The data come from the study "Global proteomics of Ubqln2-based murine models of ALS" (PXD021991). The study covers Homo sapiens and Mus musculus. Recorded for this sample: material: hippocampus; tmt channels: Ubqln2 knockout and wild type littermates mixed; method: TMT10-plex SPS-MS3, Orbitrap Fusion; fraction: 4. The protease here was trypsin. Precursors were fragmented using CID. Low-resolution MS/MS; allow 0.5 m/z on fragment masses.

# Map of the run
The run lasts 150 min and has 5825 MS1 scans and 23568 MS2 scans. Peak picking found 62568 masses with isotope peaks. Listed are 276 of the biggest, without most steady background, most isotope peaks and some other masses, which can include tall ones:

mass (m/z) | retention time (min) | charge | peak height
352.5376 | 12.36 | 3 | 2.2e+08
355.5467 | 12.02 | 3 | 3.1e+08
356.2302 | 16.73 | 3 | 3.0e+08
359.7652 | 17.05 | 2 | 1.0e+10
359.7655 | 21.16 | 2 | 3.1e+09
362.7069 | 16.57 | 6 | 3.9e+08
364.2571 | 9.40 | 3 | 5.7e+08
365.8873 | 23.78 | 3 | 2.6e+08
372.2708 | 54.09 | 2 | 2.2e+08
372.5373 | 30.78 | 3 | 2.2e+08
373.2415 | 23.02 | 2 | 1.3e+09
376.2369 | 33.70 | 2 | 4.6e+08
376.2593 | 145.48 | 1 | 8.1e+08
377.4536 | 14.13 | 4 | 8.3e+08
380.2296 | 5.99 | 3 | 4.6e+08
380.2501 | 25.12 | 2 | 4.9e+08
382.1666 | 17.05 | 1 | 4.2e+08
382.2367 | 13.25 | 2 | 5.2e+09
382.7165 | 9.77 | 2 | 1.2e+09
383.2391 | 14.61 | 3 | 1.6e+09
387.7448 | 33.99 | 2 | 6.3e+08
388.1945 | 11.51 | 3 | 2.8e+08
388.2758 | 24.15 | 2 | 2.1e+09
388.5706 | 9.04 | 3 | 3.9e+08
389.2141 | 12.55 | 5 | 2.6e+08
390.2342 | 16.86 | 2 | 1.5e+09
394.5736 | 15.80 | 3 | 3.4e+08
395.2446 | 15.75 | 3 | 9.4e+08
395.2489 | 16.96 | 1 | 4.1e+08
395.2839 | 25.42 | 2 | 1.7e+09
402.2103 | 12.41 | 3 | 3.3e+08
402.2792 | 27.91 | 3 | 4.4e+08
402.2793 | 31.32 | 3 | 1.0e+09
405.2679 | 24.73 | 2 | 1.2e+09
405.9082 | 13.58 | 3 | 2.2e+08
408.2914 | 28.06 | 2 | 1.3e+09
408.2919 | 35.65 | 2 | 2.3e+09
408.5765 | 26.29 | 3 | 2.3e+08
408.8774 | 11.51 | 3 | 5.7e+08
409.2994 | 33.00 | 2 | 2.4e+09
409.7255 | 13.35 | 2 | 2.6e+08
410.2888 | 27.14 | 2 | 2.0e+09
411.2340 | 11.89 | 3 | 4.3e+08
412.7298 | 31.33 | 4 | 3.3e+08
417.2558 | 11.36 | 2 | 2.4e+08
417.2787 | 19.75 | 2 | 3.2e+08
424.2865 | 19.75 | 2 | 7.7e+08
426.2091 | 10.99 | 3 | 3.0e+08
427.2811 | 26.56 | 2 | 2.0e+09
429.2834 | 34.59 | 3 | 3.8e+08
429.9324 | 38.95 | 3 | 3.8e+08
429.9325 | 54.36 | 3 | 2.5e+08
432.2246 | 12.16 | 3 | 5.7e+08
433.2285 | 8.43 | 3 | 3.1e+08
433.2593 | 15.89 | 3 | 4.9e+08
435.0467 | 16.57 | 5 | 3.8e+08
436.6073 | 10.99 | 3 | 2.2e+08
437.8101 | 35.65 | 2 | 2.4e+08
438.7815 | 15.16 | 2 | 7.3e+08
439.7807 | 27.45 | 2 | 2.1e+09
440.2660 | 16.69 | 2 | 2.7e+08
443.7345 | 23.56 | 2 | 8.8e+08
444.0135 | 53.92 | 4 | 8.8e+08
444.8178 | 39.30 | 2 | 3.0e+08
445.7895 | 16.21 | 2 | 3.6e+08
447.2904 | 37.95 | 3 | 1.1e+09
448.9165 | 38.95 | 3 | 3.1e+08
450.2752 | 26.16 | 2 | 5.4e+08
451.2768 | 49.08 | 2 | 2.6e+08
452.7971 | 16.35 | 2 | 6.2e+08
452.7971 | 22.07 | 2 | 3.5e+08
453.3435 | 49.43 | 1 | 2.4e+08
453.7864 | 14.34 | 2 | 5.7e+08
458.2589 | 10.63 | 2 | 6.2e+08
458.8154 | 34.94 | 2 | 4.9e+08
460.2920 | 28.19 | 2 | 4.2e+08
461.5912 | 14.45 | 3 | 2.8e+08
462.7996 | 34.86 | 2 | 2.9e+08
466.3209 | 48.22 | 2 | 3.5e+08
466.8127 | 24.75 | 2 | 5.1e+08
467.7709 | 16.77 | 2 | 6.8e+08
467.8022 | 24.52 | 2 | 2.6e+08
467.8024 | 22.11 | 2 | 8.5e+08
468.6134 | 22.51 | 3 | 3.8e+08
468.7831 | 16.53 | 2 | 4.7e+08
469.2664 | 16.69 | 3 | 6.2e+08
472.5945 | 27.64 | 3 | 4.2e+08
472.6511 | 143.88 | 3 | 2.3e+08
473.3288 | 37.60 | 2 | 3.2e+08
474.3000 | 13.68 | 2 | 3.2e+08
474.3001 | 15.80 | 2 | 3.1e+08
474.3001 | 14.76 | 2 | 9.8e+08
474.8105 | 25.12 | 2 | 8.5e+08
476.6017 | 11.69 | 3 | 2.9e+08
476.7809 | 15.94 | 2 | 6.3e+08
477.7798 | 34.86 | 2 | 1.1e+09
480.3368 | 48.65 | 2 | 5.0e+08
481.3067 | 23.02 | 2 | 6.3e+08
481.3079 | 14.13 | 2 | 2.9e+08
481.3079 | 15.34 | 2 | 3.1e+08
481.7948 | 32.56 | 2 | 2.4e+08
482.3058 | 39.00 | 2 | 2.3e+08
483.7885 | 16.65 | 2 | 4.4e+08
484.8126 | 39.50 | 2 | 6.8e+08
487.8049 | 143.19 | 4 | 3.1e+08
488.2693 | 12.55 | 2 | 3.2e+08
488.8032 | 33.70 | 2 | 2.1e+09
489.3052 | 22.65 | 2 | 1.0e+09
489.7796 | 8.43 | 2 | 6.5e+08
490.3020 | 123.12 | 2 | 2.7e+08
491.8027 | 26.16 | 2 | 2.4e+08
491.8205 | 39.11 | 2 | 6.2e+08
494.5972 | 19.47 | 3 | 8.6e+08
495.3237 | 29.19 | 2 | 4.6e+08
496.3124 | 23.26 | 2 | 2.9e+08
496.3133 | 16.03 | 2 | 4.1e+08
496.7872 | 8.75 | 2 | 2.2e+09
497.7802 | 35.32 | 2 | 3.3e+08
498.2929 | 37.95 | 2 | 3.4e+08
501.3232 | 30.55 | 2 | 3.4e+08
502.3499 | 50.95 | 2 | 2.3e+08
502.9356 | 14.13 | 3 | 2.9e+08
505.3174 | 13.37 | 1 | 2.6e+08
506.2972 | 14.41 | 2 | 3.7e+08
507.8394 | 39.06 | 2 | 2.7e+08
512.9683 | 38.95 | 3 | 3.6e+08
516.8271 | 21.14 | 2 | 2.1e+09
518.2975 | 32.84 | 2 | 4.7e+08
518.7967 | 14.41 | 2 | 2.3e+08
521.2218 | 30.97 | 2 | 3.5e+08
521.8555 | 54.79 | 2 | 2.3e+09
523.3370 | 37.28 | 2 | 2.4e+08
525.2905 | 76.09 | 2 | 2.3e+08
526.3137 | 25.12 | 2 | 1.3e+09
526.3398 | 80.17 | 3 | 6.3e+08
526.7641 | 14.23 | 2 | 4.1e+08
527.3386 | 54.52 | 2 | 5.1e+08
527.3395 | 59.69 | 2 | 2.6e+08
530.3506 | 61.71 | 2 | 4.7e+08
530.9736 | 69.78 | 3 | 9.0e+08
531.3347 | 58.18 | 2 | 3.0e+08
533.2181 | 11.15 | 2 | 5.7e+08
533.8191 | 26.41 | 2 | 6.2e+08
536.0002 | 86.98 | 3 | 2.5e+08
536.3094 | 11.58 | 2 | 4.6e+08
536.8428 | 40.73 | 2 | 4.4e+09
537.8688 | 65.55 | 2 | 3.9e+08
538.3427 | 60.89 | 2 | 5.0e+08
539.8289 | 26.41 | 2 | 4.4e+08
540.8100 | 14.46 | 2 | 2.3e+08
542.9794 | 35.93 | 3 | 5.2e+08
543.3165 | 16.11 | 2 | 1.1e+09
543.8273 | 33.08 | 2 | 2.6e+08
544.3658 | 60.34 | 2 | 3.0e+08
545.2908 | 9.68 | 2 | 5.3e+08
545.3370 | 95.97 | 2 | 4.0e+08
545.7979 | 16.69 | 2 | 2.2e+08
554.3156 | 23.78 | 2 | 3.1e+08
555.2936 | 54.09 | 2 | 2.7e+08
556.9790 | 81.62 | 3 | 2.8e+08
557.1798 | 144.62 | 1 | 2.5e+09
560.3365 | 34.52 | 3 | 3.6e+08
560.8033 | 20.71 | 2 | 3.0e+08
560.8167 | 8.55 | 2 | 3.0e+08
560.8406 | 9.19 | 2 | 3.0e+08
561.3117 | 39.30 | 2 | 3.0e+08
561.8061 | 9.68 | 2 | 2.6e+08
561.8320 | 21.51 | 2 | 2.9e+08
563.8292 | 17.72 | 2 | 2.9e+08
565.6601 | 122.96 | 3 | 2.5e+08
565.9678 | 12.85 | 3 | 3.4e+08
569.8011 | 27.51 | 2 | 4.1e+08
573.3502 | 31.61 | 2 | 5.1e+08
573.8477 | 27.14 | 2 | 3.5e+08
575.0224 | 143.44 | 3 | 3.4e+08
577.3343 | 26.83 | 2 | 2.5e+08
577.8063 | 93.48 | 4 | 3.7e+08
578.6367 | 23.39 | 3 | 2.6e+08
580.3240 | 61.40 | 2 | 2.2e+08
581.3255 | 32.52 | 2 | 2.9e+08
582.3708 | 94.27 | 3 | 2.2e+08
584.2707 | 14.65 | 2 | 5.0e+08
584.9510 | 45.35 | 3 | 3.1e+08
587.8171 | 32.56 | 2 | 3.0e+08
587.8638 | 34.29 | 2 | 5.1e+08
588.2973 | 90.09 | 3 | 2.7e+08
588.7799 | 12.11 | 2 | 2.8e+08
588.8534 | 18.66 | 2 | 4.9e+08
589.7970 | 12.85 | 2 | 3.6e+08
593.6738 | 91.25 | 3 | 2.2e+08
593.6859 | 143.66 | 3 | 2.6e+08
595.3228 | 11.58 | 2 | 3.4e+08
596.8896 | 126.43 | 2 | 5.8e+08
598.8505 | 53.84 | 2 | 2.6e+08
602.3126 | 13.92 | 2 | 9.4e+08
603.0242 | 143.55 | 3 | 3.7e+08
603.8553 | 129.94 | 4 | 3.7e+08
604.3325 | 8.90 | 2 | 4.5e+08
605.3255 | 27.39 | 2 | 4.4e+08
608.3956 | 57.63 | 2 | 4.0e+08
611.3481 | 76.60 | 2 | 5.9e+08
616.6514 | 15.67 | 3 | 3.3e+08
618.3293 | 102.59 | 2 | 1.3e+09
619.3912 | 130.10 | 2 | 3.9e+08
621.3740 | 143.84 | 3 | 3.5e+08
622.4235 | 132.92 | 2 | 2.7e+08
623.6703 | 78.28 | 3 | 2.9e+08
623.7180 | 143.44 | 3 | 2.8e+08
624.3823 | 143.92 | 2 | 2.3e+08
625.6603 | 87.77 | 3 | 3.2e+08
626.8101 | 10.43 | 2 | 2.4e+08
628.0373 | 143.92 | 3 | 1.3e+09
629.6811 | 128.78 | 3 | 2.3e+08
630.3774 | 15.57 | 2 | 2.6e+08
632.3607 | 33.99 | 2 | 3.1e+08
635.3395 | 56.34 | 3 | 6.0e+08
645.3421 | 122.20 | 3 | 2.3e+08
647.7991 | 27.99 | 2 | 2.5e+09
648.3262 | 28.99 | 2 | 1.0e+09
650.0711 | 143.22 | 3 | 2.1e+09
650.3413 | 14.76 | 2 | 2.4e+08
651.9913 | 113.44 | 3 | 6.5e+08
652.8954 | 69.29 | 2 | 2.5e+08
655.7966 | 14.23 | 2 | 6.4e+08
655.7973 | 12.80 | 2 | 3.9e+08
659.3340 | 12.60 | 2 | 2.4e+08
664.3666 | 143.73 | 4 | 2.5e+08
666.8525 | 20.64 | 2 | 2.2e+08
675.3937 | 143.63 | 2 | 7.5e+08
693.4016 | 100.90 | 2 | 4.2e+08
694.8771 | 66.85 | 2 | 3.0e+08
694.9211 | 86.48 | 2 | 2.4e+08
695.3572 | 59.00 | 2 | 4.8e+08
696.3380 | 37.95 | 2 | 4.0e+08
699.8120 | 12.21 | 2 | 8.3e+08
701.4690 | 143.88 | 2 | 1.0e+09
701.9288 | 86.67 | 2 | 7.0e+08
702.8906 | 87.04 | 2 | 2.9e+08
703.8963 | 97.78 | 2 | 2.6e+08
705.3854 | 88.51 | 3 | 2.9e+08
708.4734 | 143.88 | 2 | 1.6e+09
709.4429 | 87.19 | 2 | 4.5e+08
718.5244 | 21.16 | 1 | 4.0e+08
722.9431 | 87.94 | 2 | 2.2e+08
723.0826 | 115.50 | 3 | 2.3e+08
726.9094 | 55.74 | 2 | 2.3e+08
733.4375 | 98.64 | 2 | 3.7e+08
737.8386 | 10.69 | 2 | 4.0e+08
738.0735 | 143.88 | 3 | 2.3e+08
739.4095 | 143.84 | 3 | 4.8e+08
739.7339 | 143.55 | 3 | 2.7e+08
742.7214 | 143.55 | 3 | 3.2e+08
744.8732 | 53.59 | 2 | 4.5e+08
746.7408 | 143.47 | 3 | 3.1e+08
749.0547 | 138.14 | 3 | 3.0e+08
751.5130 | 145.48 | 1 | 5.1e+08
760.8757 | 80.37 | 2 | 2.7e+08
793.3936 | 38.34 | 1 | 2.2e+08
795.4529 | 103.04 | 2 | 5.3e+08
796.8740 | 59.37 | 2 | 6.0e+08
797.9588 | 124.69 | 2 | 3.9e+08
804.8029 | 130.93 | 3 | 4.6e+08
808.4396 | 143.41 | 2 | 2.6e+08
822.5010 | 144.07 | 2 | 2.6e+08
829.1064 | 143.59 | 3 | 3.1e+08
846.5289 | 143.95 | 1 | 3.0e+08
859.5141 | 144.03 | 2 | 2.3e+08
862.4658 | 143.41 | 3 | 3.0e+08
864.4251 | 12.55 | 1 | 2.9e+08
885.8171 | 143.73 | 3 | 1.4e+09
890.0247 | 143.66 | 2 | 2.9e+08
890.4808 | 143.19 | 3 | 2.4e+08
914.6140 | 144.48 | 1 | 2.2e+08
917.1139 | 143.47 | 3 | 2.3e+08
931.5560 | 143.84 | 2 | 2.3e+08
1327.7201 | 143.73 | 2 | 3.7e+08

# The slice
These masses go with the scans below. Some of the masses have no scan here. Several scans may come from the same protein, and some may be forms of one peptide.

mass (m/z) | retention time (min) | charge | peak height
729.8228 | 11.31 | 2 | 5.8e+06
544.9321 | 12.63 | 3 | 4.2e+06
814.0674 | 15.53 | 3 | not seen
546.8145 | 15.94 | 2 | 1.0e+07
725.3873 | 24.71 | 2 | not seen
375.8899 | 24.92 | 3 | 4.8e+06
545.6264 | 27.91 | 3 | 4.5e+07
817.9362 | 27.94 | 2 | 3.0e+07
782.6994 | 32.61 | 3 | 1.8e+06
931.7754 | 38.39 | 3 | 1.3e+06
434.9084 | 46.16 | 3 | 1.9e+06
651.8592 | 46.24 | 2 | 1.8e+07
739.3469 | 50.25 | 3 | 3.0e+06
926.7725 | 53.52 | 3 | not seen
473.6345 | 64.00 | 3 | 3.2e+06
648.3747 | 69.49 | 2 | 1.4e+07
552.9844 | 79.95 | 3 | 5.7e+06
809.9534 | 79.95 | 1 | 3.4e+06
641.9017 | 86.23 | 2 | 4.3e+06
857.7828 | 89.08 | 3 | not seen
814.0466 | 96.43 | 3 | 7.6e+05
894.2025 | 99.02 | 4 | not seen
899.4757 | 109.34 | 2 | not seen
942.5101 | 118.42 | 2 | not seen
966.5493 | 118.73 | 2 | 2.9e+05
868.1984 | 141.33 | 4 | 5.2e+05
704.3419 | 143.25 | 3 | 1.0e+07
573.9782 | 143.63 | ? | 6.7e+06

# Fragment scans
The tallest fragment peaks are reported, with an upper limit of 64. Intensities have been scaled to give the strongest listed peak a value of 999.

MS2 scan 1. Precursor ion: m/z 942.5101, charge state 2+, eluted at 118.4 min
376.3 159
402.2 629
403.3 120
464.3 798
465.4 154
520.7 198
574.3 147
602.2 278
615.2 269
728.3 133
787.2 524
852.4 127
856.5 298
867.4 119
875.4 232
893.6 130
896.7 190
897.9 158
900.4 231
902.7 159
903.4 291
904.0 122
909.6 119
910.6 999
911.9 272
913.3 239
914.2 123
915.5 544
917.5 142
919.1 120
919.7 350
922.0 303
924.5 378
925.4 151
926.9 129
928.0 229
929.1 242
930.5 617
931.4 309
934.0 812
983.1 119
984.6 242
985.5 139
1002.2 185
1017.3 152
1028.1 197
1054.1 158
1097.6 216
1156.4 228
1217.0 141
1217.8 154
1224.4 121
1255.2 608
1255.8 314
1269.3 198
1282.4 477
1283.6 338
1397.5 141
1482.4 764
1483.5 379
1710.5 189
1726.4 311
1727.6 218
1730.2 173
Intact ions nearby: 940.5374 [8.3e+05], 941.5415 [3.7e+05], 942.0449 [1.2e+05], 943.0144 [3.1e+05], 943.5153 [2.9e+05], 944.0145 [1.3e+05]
Assignment: (+229.16)-GDAEGQLQQLQQALR - 99%
Protein: Rootletin (Crocc, Q8CJ40)
Interpreted peaks: 615.2 = y5 | 728.3 = y6 | 856.5 = y7 | 984.6 = y8 | 1097.6 = y9 | 1282.4 = y11 | 1482.4 = y13 | 402.2 = b2 | 602.2 = b4 | 787.2 = b6 | 900.4 = b7 | 1156.4 = b9 | 1397.5 = b11 | 574.3 = a4 | 403.3 = b2+i | 985.5 = y8+i | 1283.6 = y11+i | 1483.5 = y13+i

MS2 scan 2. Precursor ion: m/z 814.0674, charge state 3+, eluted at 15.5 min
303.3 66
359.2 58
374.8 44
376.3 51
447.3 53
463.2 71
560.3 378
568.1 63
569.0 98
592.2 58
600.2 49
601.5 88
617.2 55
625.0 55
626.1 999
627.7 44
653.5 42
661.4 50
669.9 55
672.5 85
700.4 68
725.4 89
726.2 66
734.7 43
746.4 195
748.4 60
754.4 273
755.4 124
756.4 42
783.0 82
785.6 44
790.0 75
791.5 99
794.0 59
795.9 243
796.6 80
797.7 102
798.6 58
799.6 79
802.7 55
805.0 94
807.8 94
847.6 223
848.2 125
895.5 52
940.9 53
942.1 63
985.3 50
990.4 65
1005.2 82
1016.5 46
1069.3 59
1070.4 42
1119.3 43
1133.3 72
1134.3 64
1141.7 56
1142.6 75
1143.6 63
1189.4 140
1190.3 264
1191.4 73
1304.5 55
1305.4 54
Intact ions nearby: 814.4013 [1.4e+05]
Assignment: (+229.16)-RQHNQLEDAQEDSVQEGAR with an M+1 precursor - 99%
Protein: Rootletin (Crocc, Q8CJ40)
Interpreted peaks: 303.3 = y3 | 560.3 = y5 | 746.4 = y7 | 990.4 = y9 | 1189.4 = y11 | 1304.5 = y12 | 447.3 = b5^2 | 626.1 = b8^2 | 661.4 = b9^2 | 725.4 = b10^2 | 790.0 = b11^2 | 847.6 = b12^2 | 1133.3 = b18^2 | 748.4 = b4-17 | 807.8 = prec-18^3 | 1305.4 = y12+i

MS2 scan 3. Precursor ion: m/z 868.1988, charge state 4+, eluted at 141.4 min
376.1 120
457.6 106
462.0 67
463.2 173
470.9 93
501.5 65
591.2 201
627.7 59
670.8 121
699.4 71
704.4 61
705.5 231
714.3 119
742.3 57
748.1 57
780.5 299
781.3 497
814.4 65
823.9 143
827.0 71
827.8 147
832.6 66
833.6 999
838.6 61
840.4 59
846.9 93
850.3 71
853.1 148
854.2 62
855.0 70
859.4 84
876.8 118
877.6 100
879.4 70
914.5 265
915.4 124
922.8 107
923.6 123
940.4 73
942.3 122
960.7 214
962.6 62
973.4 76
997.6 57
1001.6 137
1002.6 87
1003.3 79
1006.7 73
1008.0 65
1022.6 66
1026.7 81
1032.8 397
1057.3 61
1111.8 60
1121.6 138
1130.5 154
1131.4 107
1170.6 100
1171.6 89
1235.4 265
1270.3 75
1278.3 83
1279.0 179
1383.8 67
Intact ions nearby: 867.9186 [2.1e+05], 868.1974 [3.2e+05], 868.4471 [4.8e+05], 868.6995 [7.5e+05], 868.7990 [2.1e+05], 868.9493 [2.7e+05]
Assignment: (+229.16)-GHTQTWPDTSSPEVMQTQVESPLLQSK(+229.16) - 99%
Protein: Serine/arginine repetitive matrix protein 2 (Srrm2, Q8BTI8)
Interpreted peaks: 376.1 = y1 | 463.2 = y2 | 591.2 = y3 | 704.4 = y4 | 914.5 = y6 | 457.6 = y6^2 | 1001.6 = y7 | 1130.5 = y8 | 859.4 = y13^2 | 973.4 = y15^2 | 940.4 = b6 | 470.9 = b6^2 | 670.8 = b10^2 | 714.3 = b11^2 | 827.8 = b13^2 | 876.8 = b14^2 | 942.3 = b15^2 | 1170.6 = b19^2 | 1279.0 = b21^2 | 1383.8 = b23^2 | 1235.4 = b9-18 or b20^2 | 915.4 = y6+i | 1002.6 = y7+i | 1131.4 = y8+i

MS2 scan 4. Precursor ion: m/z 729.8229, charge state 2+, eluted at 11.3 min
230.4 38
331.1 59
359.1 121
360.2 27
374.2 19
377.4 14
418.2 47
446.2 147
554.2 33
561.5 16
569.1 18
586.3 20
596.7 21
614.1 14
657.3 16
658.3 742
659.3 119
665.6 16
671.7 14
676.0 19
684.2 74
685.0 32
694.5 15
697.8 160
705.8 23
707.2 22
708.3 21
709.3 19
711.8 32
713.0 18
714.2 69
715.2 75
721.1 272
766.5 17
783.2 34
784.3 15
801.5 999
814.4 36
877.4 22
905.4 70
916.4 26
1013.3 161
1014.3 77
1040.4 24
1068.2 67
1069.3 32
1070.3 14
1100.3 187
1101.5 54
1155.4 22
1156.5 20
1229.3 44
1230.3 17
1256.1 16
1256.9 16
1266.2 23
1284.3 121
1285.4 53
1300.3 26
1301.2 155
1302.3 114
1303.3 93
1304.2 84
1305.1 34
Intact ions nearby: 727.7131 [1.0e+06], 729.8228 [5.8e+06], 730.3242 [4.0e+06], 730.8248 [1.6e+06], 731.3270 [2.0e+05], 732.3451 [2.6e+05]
Assignment: (+229.16)-ESPDSC(+57.02)YSER - 99%
Protein: Arf-GAP with coiled-coil, ANK repeat and PH domain-containing protein (Acap3, Q6NXL5)
Interpreted peaks: 554.2 = y4 | 714.2 = y5 | 1013.3 = y8 | 1100.3 = y9 | 359.1 = b1 | 446.2 = b2 | 658.3 = b4 | 905.4 = b6 | 1068.2 = b7 | 1155.4 = b8 | 1284.3 = b9 | 783.2 = y6-18 | 331.1 = a1 | 418.2 = a2 | 877.4 = a6 | 1040.4 = a7 | 360.2 = b1+i | 659.3 = b4+i | 1014.3 = y8+i | 1069.3 = b7+i | 1156.5 = b8+i | 1285.4 = b9+i

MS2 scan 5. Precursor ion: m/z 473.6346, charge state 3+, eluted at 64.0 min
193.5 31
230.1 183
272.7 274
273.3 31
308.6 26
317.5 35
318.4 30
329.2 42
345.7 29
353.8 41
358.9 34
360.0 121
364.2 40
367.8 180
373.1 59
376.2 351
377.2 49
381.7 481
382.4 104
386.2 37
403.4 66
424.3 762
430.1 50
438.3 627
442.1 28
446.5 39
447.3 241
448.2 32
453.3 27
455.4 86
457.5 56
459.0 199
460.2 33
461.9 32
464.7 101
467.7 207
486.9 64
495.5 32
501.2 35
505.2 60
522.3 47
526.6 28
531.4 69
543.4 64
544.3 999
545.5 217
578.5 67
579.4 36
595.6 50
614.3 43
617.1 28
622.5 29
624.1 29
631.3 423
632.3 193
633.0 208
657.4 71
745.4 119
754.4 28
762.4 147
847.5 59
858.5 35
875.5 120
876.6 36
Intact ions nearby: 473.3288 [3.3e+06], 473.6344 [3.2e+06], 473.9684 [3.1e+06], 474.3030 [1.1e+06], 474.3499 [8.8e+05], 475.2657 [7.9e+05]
Assignment: (+229.16)-RFTQIPAK(+229.16) - 99%
Protein: Calmodulin-regulated spectrin-associated protein 3 (Camsap3, Q80VC9)
Interpreted peaks: 376.2 = y1 | 447.3 = y2 | 544.3 = y3 | 272.7 = y3^2 | 657.4 = y4 | 329.2 = y4^2 | 386.2 = b1 | 762.4 = b4 | 381.7 = b4^2 | 875.5 = b5 | 438.3 = b5^2 | 486.9 = b6^2 | 522.3 = b7^2 | 745.4 = b4-17 | 467.7 = prec-18^3 | 377.2 = y1+i | 448.2 = y2+i | 876.6 = b5+i

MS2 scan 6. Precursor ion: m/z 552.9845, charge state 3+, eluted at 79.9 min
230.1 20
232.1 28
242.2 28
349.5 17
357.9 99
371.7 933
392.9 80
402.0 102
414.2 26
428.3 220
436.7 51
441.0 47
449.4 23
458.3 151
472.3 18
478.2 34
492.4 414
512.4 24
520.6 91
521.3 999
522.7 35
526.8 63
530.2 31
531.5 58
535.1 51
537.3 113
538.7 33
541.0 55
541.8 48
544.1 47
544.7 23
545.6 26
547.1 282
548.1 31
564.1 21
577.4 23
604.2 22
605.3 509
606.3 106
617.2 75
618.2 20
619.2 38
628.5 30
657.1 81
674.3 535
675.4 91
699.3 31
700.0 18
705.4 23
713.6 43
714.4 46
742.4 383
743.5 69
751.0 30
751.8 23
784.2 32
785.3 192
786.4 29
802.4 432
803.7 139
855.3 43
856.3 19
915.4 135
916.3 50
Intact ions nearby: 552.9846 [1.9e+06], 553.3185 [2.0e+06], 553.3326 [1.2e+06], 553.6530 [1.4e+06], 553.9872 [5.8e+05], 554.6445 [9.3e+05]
Assignment: (+229.16)-YVLHIQGSQGIGR - 99%
Protein: Sodium-dependent proline transporter (Slc6a7, Q6PGE7)
Interpreted peaks: 232.1 = y2 | 530.2 = y5 | 617.2 = y6 | 674.3 = y7 | 802.4 = y8 | 915.4 = y9 | 458.3 = y9^2 | 526.8 = y10^2 | 605.3 = b3 | 742.4 = b4 | 371.7 = b4^2 | 428.3 = b5^2 | 492.4 = b6^2 | 521.3 = b7^2 | 657.1 = b10^2 | 785.3 = y8-17 | 392.9 = y8-18^2 | 577.4 = a3 | 402.0 = y8^2 or y4 | 547.1 = prec-18^3 | 606.3 = b3+i | 618.2 = y6+i | 675.4 = y7+i | 743.5 = b4+i | 786.4 = y8-17+i | 916.3 = y9+i

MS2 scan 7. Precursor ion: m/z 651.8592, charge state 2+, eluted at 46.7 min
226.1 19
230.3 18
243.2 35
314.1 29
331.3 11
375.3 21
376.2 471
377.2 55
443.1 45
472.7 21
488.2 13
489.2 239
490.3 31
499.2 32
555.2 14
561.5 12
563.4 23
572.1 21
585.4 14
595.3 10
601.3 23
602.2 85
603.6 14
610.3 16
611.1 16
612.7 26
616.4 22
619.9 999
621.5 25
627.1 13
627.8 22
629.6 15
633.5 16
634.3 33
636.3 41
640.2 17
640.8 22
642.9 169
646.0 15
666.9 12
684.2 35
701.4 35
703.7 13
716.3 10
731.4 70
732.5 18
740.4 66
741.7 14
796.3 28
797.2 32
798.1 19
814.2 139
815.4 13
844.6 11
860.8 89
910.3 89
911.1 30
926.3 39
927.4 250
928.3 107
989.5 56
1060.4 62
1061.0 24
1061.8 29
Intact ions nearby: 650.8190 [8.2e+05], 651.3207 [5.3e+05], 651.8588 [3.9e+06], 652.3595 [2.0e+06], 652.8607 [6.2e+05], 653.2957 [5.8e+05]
Assignment: NQAEEELIK(+229.16) - 99%
Protein: Myc box-dependent-interacting protein 1 (Bin1, O08539)
Interpreted peaks: 376.2 = y1 | 489.2 = y2 | 602.2 = y3 | 731.4 = y4 | 989.5 = y6 | 243.2 = b2 | 314.1 = b3 | 443.1 = b4 | 572.1 = b5 | 814.2 = b7 | 927.4 = b8 | 684.2 = b6-17 | 796.3 = b7-18 | 797.2 = b7-17 | 910.3 = b8-17 | 642.9 = prec-18^2 | 377.2 = y1+i | 490.3 = y2+i | 732.5 = y4+i | 798.1 = b7-17+i | 815.4 = b7+i | 911.1 = b8-17+i | 928.3 = b8+i

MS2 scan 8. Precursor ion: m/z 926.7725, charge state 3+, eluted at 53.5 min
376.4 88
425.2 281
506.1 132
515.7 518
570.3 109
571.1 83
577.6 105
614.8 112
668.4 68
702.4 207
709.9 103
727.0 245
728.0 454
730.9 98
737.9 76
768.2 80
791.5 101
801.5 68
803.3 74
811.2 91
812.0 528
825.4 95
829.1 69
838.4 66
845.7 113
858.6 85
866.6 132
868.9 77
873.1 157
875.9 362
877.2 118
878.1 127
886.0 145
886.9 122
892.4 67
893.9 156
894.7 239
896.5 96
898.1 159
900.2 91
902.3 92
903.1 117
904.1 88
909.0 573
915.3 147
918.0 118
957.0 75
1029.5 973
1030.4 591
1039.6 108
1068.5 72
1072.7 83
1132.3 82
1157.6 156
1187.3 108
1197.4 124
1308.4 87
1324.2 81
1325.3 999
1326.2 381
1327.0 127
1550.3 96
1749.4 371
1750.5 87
Assignment: (+229.16)-SEMC(+57.02)EN(+0.98)SEQPQAQPETPTQK(+229.16) - 90%
Protein: Reticulon-3 (Rtn3, Q9ES97)
Interpreted peaks: 376.4 = y1 | 702.4 = y4 | 1029.5 = y7 | 515.7 = y7^2 | 1157.6 = y8 | 614.8 = y9^2 | 791.5 = y12^2 | 957.0 = y15^2 | 1068.5 = b7 | 1197.4 = b8 | 811.2 = b12^2 | 838.4 = a5 | 1030.4 = y7+i

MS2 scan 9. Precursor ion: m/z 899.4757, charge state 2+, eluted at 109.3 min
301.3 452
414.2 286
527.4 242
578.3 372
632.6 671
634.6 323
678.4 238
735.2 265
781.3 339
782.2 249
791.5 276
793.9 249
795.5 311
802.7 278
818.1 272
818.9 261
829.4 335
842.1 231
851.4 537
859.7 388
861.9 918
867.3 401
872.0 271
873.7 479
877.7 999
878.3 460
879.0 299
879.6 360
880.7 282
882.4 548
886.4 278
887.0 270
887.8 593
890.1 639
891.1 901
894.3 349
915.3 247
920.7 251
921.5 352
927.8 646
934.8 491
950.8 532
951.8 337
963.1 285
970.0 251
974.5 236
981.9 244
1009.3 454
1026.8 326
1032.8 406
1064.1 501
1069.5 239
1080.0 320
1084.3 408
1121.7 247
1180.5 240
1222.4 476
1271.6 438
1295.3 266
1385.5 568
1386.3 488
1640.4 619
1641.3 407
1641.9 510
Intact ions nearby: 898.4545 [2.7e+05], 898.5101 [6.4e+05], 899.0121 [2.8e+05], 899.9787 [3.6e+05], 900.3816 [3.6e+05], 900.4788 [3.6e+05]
Assignment: (+229.16)-ALYTLSGETEELSR - 90%
Protein: Calmodulin-regulated spectrin-associated protein 3 (Camsap3, Q80VC9)
Interpreted peaks: 301.3 = b1 | 414.2 = b2 | 678.4 = b4 | 791.5 = b5 | 878.3 = b6 | 890.1 = prec-18^2

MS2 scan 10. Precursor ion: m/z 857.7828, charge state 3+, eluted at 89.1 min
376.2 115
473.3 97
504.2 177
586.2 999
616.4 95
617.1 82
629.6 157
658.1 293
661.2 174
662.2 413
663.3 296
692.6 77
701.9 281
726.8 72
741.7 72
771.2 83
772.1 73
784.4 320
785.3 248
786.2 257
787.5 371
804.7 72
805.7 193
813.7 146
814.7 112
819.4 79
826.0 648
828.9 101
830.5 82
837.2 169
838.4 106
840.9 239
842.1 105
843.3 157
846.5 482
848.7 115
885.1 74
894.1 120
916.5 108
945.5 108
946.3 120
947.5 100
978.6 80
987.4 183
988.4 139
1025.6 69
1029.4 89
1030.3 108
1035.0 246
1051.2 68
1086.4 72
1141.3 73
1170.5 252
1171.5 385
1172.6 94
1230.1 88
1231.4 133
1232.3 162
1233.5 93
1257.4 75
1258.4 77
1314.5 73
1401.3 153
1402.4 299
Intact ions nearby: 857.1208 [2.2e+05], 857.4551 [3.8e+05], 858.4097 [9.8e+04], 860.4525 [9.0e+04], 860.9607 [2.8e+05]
Assignment: (+229.16)-SSGAEPSALGGGGGSPGAC(+57.02)PALGAK(+229.16) - 99%
Protein: Reticulon-3 (Rtn3, Q9ES97)
Interpreted peaks: 376.2 = y1 | 504.2 = y3 | 945.5 = y7 | 473.3 = y7^2 | 1170.5 = y10 | 586.2 = y10^2 | 828.9 = y17^2 | 661.2 = b5 | 1029.4 = b9 | 1086.4 = b10 | 813.7 = b18^2 | 894.1 = b19^2 | 819.4 = y17-18^2 | 1025.6 = b22-18^2 | 658.1 = y12^2 or b14^2

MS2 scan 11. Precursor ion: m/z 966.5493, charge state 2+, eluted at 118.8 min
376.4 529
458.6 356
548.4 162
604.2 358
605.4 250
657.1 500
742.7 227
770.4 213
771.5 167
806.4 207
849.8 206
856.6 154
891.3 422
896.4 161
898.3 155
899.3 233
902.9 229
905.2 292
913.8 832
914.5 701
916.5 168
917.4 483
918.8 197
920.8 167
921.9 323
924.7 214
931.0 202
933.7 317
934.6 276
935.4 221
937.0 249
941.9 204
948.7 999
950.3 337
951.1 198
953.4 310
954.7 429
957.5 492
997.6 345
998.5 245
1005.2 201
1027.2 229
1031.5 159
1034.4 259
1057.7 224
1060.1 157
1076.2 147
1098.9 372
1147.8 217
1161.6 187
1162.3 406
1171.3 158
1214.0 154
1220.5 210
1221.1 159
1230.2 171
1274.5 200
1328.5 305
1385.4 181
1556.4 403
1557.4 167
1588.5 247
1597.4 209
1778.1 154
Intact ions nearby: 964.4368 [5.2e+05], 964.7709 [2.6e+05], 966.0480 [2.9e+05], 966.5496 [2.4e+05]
Assignment: (+229.16)-DLAQLQVQSDLDK(+229.16) with an M+1 precursor - 98%
Protein: Rootletin (Crocc, Q8CJ40)
Interpreted peaks: 376.4 = y1 | 604.2 = y3 | 806.4 = y5 | 1161.6 = y8 | 458.6 = b2 | 770.4 = b5 | 997.6 = b7 | 916.5 = y6-18 | 957.5 = prec-18^2 | 998.5 = b7+i

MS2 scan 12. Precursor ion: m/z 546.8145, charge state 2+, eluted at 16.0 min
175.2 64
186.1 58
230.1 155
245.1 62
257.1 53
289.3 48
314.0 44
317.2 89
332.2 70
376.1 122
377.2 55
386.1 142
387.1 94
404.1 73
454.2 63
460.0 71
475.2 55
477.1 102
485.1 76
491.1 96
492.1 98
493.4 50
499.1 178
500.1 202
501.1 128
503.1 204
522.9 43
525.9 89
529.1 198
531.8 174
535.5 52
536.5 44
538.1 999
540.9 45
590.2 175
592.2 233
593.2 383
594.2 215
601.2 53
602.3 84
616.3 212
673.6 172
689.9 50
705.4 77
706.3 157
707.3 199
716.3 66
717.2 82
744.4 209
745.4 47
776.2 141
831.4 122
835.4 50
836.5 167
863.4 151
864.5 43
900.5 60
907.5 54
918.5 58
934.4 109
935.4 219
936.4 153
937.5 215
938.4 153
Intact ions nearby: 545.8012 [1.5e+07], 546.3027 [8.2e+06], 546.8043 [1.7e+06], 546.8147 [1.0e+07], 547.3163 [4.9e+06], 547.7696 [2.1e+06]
Assignment: (+229.16)-SSVIGASSR - 99%
Protein: Phosducin-like protein (Pdcl, Q9DBX2)
Interpreted peaks: 175.2 = y1 | 477.1 = y5 | 590.2 = y6 | 776.2 = y8 | 317.2 = b1 | 404.1 = b2 | 503.1 = b3 | 616.3 = b4 | 744.4 = b6 | 831.4 = b7 | 918.5 = b8 | 245.1 = y2-17 | 332.2 = y3-17 | 386.1 = b2-18 | 485.1 = b3-18 | 900.5 = b8-18 | 289.3 = a1 | 376.1 = a2 | 475.2 = a3 | 538.1 = prec-18^2 | 745.4 = b6+i

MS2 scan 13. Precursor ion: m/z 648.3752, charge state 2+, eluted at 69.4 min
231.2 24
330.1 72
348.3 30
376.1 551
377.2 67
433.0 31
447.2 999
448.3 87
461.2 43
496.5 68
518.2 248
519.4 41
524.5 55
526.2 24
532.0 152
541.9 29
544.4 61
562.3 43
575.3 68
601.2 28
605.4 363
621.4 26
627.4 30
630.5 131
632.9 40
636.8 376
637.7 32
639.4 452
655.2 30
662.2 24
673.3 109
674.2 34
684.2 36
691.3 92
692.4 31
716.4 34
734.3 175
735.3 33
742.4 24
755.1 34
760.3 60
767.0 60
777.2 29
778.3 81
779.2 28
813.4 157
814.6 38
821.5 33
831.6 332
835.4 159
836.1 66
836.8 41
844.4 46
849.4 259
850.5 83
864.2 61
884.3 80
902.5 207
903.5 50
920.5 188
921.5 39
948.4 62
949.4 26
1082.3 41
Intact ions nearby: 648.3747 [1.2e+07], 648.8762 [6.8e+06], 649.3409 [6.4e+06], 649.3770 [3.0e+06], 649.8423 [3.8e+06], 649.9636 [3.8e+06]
Assignment: FTVLTESAAK(+229.16) - 99%
Protein: Neurofilament light polypeptide (Nefl, P08551)
Interpreted peaks: 376.1 = y1 | 447.2 = y2 | 518.2 = y3 | 605.4 = y4 | 734.3 = y5 | 835.4 = y6 | 948.4 = y7 | 461.2 = b4 | 562.3 = b5 | 691.3 = b6 | 778.3 = b7 | 849.4 = b8 | 920.5 = b9 | 330.1 = b3-18 | 673.3 = b6-18 | 760.3 = b7-18 | 902.5 = b9-18 | 639.4 = prec-18^2 | 377.2 = y1+i | 448.3 = y2+i | 519.4 = y3+i | 674.2 = b6-18+i | 692.4 = b6+i | 735.3 = y5+i | 779.2 = b7+i | 850.5 = b8+i | 903.5 = b9-18+i | 921.5 = b9+i | 949.4 = y7+i

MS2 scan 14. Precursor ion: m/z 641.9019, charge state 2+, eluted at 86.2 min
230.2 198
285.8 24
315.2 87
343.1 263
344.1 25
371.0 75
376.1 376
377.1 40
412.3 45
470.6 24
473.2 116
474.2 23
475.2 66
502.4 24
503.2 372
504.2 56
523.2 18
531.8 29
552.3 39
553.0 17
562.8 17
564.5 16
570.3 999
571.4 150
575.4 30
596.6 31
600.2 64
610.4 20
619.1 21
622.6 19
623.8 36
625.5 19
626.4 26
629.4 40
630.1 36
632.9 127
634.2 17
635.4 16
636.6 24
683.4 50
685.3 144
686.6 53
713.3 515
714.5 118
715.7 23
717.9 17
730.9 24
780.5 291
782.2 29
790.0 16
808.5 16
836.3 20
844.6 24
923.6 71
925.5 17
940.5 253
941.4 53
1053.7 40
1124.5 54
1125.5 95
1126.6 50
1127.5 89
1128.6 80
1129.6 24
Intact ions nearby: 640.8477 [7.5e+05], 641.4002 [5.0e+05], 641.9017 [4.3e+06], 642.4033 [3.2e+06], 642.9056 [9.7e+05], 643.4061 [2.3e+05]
Assignment: (+229.16)-IC(+57.02)PIPPK(+229.16) - 99%
Protein: Cold shock domain-containing protein C2 (Csdc2, Q91YQ3)
Interpreted peaks: 376.1 = y1 | 473.2 = y2 | 570.3 = y3 | 683.4 = y4 | 780.5 = y5 | 940.5 = y6 | 470.6 = y6^2 | 343.1 = b1 | 503.2 = b2 | 600.2 = b3 | 713.3 = b4 | 552.3 = y3-18 | 315.2 = a1 | 475.2 = a2 | 685.3 = a4 | 632.9 = prec-18^2 | 377.1 = y1+i | 474.2 = y2+i | 504.2 = b2+i | 571.4 = y3+i | 714.5 = b4+i | 941.4 = y6+i

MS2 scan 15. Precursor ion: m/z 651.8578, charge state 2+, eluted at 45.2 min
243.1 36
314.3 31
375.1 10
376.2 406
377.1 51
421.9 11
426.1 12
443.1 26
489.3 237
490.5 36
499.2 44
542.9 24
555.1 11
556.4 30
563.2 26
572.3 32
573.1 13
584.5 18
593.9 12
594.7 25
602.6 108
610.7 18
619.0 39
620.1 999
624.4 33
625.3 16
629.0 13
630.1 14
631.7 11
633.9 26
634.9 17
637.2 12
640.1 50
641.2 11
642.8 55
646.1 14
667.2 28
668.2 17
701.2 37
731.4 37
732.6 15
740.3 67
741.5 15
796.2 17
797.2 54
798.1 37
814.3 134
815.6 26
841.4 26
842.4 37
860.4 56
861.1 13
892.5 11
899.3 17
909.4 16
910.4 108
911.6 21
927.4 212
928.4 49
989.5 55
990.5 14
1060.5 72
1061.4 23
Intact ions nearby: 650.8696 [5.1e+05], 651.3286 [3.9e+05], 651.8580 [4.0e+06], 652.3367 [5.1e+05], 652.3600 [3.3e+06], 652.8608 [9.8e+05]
The same precursor as scan 7, but 2 min earlier. Recurring here: that scan's b5, b7, b8, y1, y2, y3, y4 and y6.
Assignment: NQAEEELIK(+229.16) - 99%
Protein: Myc box-dependent-interacting protein 1 (Bin1, O08539)
Interpreted peaks: 376.2 = y1 | 489.3 = y2 | 602.6 = y3 | 731.4 = y4 | 860.4 = y5 | 989.5 = y6 | 1060.5 = y7 | 243.1 = b2 | 443.1 = b4 | 572.3 = b5 | 701.2 = b6 | 814.3 = b7 | 927.4 = b8 | 842.4 = y5-18 | 910.4 = b8-17 | 642.8 = prec-18^2 | 377.1 = y1+i | 573.1 = b5+i | 732.6 = y4+i | 928.4 = b8+i | 990.5 = y6+i | 1061.4 = y7+i

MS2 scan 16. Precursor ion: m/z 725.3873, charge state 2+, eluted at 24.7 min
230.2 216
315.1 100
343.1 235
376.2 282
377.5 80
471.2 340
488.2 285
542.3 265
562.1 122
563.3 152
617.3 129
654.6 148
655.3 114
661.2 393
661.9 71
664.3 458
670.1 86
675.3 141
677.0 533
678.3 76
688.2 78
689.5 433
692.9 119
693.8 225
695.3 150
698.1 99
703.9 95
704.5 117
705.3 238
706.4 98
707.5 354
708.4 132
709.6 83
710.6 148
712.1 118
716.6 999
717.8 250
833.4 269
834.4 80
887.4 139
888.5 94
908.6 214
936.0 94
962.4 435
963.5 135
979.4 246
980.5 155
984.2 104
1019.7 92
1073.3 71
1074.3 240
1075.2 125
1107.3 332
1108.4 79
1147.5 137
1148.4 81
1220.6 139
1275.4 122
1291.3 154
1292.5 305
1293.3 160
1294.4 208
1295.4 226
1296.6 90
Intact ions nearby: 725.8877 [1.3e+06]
Assignment: (+229.16)-LQAYQEGQQR - 99%
Protein: Rootletin (Crocc, Q8CJ40)
Interpreted peaks: 488.2 = y4 | 617.3 = y5 | 979.4 = y8 | 1107.3 = y9 | 343.1 = b1 | 471.2 = b2 | 542.3 = b3 | 705.3 = b4 | 833.4 = b5 | 962.4 = b6 | 1147.5 = b8 | 688.2 = b4-17 | 315.1 = a1 | 716.6 = prec-18^2 | 706.4 = b4+i | 834.4 = b5+i | 963.5 = b6+i | 980.5 = y8+i | 1108.4 = y9+i | 1148.4 = b8+i

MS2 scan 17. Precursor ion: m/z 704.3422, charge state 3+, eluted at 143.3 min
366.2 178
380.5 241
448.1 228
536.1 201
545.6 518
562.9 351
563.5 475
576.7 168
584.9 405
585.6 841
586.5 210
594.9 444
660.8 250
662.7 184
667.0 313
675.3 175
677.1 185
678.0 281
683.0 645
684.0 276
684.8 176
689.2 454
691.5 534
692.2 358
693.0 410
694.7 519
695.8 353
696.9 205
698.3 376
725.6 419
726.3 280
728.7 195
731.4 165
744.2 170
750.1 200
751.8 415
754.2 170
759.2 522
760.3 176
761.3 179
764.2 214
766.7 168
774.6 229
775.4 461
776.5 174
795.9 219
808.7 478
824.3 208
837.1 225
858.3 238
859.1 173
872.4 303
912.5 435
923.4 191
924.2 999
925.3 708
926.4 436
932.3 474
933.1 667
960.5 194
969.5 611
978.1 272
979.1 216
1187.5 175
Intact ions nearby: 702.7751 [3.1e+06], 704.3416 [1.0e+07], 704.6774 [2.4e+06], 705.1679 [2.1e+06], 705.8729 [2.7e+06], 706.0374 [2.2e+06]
Assignment: (+229.16)-VGC(+57.02)NVLDTVDM(+15.99)VDC(+57.02)LR - 98%
Protein: Neuroligin-3 (Nlgn3, Q8BYM5)
Interpreted peaks: 448.1 = y3 | 924.2 = y7 | 677.1 = y11^2 | 759.2 = b5 | 872.4 = b6 | 1187.5 = b9 | 725.6 = b11^2 | 775.4 = b12^2 | 912.5 = b14^2 | 562.9 = y9^2 or y4 | 698.3 = prec-18^3 | 760.3 = b5+i | 925.3 = y7+i

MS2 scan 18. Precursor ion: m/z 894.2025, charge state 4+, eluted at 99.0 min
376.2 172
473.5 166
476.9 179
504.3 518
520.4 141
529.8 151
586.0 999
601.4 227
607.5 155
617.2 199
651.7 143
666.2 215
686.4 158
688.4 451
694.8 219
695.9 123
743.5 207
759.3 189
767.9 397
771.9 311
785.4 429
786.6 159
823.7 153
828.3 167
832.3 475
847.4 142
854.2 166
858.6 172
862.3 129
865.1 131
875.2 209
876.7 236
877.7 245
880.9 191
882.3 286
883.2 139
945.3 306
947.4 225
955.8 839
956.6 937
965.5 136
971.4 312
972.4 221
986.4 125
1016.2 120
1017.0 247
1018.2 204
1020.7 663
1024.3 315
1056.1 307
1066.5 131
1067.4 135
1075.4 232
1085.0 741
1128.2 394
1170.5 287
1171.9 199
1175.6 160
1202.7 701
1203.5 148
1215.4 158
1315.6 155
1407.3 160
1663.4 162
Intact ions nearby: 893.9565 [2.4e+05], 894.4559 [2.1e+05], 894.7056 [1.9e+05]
Relative to scan 10, this peptide measures about 1002.45 Da heavier. Recurring here: scan 10's y1, y3, y7, y10 and y10^2.
Assignment: (+229.16)-AATQSPSVSSSSSGAEPSALGGGGGSPGAC(+57.02)PALGAK(+229.16) - 99%
Protein: Reticulon-3 (Rtn3, Q9ES97)
Interpreted peaks: 376.2 = y1 | 504.3 = y3 | 617.2 = y4 | 945.3 = y7 | 1170.5 = y10 | 586.0 = y10^2 | 686.4 = y13^2 | 743.5 = y15^2 | 771.9 = y16^2 | 828.3 = y17^2 | 955.8 = y20^2 | 1020.7 = y21^2 | 1056.1 = y22^2 | 1085.0 = y23^2 | 1128.2 = y24^2 | 1171.9 = y25^2 | 601.4 = b4 | 971.4 = b8 | 767.9 = b15^2 | 1017.0 = b20^2 | 1202.7 = b26^2 | 688.4 = y5 or b5 | 785.4 = y6 or b6 | 1215.4 = y26^2 or b11-17 | 972.4 = b8+i

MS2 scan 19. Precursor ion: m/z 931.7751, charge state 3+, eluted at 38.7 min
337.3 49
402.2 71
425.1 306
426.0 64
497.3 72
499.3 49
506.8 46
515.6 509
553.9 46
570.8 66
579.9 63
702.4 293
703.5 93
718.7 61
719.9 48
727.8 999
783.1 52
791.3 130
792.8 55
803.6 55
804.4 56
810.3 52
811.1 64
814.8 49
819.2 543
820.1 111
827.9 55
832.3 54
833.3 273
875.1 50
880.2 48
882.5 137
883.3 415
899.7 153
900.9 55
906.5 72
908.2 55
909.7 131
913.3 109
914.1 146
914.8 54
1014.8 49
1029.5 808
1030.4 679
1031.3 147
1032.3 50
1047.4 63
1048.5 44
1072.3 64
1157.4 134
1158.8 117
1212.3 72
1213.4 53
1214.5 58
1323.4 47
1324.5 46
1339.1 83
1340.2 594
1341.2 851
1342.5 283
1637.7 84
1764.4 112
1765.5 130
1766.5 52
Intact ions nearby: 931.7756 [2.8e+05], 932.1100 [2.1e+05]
Against scan 8, the neutral mass is about 15.01 Da heavier. Recurring here: that scan's y4, y7, y7^2, y8 and y12^2. Moved by the same mass, divided by the ion's charge: that scan's b8 to 1212.3, b12^2 to 819.2.
Assignment: (+229.16)-SEM(+15.99)C(+57.02)ENSEQPQAQPETPTQK(+229.16) - 90%
Protein: Reticulon-3 (Rtn3, Q9ES97)
Interpreted peaks: 702.4 = y4 | 402.2 = y5^2 | 1029.5 = y7 | 515.6 = y7^2 | 1157.4 = y8 | 727.8 = y11^2 | 791.3 = y12^2 | 899.7 = y14^2 | 1212.3 = b8 | 1340.2 = b9 | 819.2 = b12^2 | 1764.4 = b13 | 883.3 = b13^2 | 1323.4 = b9-17 | 703.5 = y4+i | 1213.4 = b8+i | 1324.5 = b9-17+i | 1765.5 = b13+i

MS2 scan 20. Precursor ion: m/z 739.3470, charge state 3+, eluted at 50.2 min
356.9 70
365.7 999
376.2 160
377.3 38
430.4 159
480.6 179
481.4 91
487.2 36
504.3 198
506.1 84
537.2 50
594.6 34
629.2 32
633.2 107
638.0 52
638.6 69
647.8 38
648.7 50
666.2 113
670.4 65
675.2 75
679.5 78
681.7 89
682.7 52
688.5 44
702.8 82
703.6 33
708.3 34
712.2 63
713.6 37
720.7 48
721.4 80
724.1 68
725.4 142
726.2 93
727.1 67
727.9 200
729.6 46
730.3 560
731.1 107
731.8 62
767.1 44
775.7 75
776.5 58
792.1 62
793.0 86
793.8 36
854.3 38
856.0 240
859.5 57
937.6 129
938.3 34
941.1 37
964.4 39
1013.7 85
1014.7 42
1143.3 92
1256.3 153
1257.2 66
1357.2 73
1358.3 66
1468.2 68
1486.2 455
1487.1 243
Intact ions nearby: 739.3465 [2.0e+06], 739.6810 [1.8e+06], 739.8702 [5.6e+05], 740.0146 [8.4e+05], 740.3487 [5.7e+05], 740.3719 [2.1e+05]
Assignment: SSPAYC(+57.02)TSSSDITEPEQK(+229.16) - 99%
Protein: Ras/Rap GTPase-activating protein SynGAP (Syngap1, F6SEU4)
Interpreted peaks: 376.2 = y1 | 504.3 = y2 | 633.2 = y3 | 730.3 = y4 | 365.7 = y4^2 | 430.4 = y5^2 | 480.6 = y6^2 | 537.2 = y7^2 | 681.7 = y10^2 | 725.4 = y11^2 | 775.7 = y12^2 | 856.0 = y13^2 | 937.6 = y14^2 | 506.1 = b5 | 666.2 = b6 | 854.3 = b8 | 941.1 = b9 | 1143.3 = b11 | 1256.3 = b12 | 792.1 = b15^2 | 487.2 = y2-17 | 712.2 = y4-18 | 377.3 = y1+i | 1257.2 = b12+i

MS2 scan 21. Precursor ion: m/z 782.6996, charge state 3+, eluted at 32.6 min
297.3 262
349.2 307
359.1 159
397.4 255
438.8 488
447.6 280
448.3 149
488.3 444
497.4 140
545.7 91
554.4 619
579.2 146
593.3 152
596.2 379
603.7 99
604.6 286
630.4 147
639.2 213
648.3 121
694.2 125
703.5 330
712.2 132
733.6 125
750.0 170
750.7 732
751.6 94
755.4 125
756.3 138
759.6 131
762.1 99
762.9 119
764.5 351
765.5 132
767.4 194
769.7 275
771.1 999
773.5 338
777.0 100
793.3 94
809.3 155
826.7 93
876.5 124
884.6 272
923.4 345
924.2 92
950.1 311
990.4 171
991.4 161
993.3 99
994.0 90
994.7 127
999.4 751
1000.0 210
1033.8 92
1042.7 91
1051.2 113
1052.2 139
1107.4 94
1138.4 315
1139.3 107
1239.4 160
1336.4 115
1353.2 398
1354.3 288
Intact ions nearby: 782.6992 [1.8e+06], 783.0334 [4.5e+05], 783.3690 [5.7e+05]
Assignment: (+229.16)-EPHAETVNTSQNDDMVSSR - 99%
Protein: Protein ELYS (Ahctf1, Q8CJF7)
Interpreted peaks: 349.2 = y3 | 579.2 = y5 | 694.2 = y6 | 809.3 = y7 | 923.4 = y8 | 1051.2 = y9 | 1138.4 = y10 | 1239.4 = y11 | 994.7 = y18^2 | 359.1 = b1 | 593.3 = b3 | 297.3 = b3^2 | 793.3 = b5 | 397.4 = b5^2 | 993.3 = b7 | 497.4 = b7^2 | 1107.4 = b8 | 554.4 = b8^2 | 604.6 = b9^2 | 648.3 = b10^2 | 712.2 = b11^2 | 769.7 = b12^2 | 884.6 = b14^2 | 950.1 = b15^2 | 999.4 = b16^2 | 703.5 = b11-18^2 | 990.4 = b16-18^2 | 924.2 = y8+i | 1139.3 = y10+i

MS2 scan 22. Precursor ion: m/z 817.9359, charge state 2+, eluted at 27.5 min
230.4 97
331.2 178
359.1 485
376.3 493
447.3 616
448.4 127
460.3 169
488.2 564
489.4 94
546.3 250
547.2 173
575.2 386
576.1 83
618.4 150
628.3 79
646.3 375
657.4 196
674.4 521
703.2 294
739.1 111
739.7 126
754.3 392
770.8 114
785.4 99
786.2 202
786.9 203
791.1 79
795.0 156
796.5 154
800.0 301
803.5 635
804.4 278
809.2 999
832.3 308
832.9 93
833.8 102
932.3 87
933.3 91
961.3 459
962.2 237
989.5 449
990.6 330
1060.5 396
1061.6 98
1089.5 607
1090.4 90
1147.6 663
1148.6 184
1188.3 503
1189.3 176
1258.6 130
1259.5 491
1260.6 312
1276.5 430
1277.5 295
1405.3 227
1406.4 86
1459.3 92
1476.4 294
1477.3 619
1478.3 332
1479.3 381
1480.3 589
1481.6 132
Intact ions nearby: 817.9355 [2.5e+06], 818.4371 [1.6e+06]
Assignment: (+229.16)-EESAGEEQVAK(+229.16) - 99%
Protein: Neurofilament light polypeptide (Nefl, P08551)
Interpreted peaks: 376.3 = y1 | 447.3 = y2 | 546.3 = y3 | 674.4 = y4 | 803.5 = y5 | 932.3 = y6 | 989.5 = y7 | 1060.5 = y8 | 1147.6 = y9 | 1276.5 = y10 | 359.1 = b1 | 488.2 = b2 | 575.2 = b3 | 646.3 = b4 | 703.2 = b5 | 832.3 = b6 | 961.3 = b7 | 1089.5 = b8 | 1259.5 = b10 | 657.4 = y4-17 | 785.4 = y5-18 | 1258.6 = y10-18 | 628.3 = b4-18 | 331.2 = a1 | 460.3 = a2 | 809.2 = prec-18^2 | 448.4 = y2+i | 576.1 = b3+i | 804.4 = y5+i | 962.2 = b7+i | 990.6 = y7+i | 1061.6 = y8+i | 1090.4 = b8+i | 1148.6 = y9+i | 1260.6 = b10+i | 1277.5 = y10+i

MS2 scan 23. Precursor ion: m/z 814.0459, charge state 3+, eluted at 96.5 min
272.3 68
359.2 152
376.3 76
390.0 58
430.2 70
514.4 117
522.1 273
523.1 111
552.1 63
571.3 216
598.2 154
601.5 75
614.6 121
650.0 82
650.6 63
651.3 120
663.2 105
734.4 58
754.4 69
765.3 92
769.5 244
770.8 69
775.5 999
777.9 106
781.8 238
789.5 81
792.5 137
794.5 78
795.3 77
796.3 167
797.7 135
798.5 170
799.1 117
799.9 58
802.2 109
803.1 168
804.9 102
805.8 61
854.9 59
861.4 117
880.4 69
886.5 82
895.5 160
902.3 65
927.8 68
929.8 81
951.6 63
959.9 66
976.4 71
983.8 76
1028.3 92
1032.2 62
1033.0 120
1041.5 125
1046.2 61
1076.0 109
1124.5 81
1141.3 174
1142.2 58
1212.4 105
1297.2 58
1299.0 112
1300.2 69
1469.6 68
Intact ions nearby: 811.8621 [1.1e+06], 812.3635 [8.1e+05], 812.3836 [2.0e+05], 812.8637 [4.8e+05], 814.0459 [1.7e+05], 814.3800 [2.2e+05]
Assignment: (+229.16)-EAPAGGSGDGLSS(+79.97)PSPLEYSPR - 75%; alternatively (+229.16)-EAPAGGSGDGLSSPS(+79.97)PLEYSPR - 15%
Positional isomers that this scan does not fully resolve.
Protein: Rootletin (Crocc, Q8CJ40)
Interpreted peaks for the first candidate: 272.3 = y2 | 522.1 = y4 | 651.3 = y5 | 861.4 = y7 | 1212.4 = y10 | 650.0 = y11^2 | 1469.6 = y13 | 430.2 = b2 | 598.2 = b4 | 799.1 = b7 | 1028.3 = b10 | 1141.3 = b11 | 571.3 = b11^2 | 614.6 = b12^2 | 895.5 = b17^2 | 959.9 = b18^2 | 601.5 = y11-98^2 | 886.5 = b17-18^2 | 1076.0 = b20-18^2 | 1124.5 = b21-18^2 | 359.2 = y3 or b1 | 1041.5 = y21^2 or b19^2 | 523.1 = y4+i | 1142.2 = b11+i

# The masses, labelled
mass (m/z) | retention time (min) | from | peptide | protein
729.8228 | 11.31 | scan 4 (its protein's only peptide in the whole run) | (+229.16)-ESPDSC(+57.02)YSER | Acap3 (rests on one peptide)
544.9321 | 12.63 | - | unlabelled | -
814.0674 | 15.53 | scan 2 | (+229.16)-RQHNQLEDAQEDSVQEGAR with an M+1 precursor | Crocc
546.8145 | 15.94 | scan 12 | (+229.16)-SSVIGASSR | Pdcl
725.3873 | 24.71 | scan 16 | (+229.16)-LQAYQEGQQR | Crocc
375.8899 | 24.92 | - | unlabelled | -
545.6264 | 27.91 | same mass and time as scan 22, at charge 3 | (+229.16)-EESAGEEQVAK(+229.16) | Nefl
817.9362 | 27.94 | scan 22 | (+229.16)-EESAGEEQVAK(+229.16) | Nefl
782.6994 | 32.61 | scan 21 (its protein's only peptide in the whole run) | (+229.16)-EPHAETVNTSQNDDMVSSR | Ahctf1 (rests on one peptide)
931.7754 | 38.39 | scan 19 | (+229.16)-SEM(+15.99)C(+57.02)ENSEQPQAQPETPTQK(+229.16) | Rtn3
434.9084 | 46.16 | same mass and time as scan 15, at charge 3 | NQAEEELIK(+229.16) | Bin1
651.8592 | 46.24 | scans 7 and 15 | NQAEEELIK(+229.16) | Bin1
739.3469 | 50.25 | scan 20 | SSPAYC(+57.02)TSSSDITEPEQK(+229.16) | Syngap1
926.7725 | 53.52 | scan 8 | (+229.16)-SEMC(+57.02)EN(+0.98)SEQPQAQPETPTQK(+229.16) | Rtn3
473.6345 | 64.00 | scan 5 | (+229.16)-RFTQIPAK(+229.16) | Camsap3
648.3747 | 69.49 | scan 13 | FTVLTESAAK(+229.16) | Nefl
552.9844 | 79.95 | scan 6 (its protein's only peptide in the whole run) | (+229.16)-YVLHIQGSQGIGR | Slc6a7 (rests on one peptide)
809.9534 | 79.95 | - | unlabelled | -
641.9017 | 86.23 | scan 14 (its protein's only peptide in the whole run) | (+229.16)-IC(+57.02)PIPPK(+229.16) | Csdc2 (rests on one peptide)
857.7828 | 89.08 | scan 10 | (+229.16)-SSGAEPSALGGGGGSPGAC(+57.02)PALGAK(+229.16) | Rtn3
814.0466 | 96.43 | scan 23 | (+229.16)-EAPAGGSGDGLSS(+79.97)PSPLEYSPR (site uncertain) | Crocc
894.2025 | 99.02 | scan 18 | (+229.16)-AATQSPSVSSSSSGAEPSALGGGGGSPGAC(+57.02)PALGAK(+229.16) | Rtn3
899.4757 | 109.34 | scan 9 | (+229.16)-ALYTLSGETEELSR | Camsap3
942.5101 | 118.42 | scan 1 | (+229.16)-GDAEGQLQQLQQALR | Crocc
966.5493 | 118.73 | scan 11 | (+229.16)-DLAQLQVQSDLDK(+229.16) with an M+1 precursor | Crocc
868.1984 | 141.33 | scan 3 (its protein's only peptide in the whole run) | (+229.16)-GHTQTWPDTSSPEVMQTQVESPLLQSK(+229.16) | Srrm2 (rests on one peptide)
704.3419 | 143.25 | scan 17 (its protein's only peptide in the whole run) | (+229.16)-VGC(+57.02)NVLDTVDM(+15.99)VDC(+57.02)LR | Nlgn3 (rests on one peptide)
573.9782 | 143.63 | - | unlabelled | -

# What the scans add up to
- Scans 1, 2, 11, 16 and 23: 5 peptides of Rootletin (Crocc, Q8CJ40). These scans cover residues 161-170, 382-394, 639-657, 1457-1478 and 1799-1813 of its 2009 residues.
- Scans 5 and 9: 2 peptides of Calmodulin-regulated spectrin-associated protein 3 (Camsap3, Q80VC9). These scans cover residues 1174-1187 and 1213-1220 of its 1252 residues.
- Scans 8, 10, 18 and 19: 3 peptides of Reticulon-3 (Rtn3, Q9ES97). These scans cover residues 6-41 and 509-528 of its 964 residues.
- Scans 13 and 22: 2 peptides of Neurofilament light polypeptide (Nefl, P08551). These scans cover residues 285-294 and 530-540 of its 543 residues.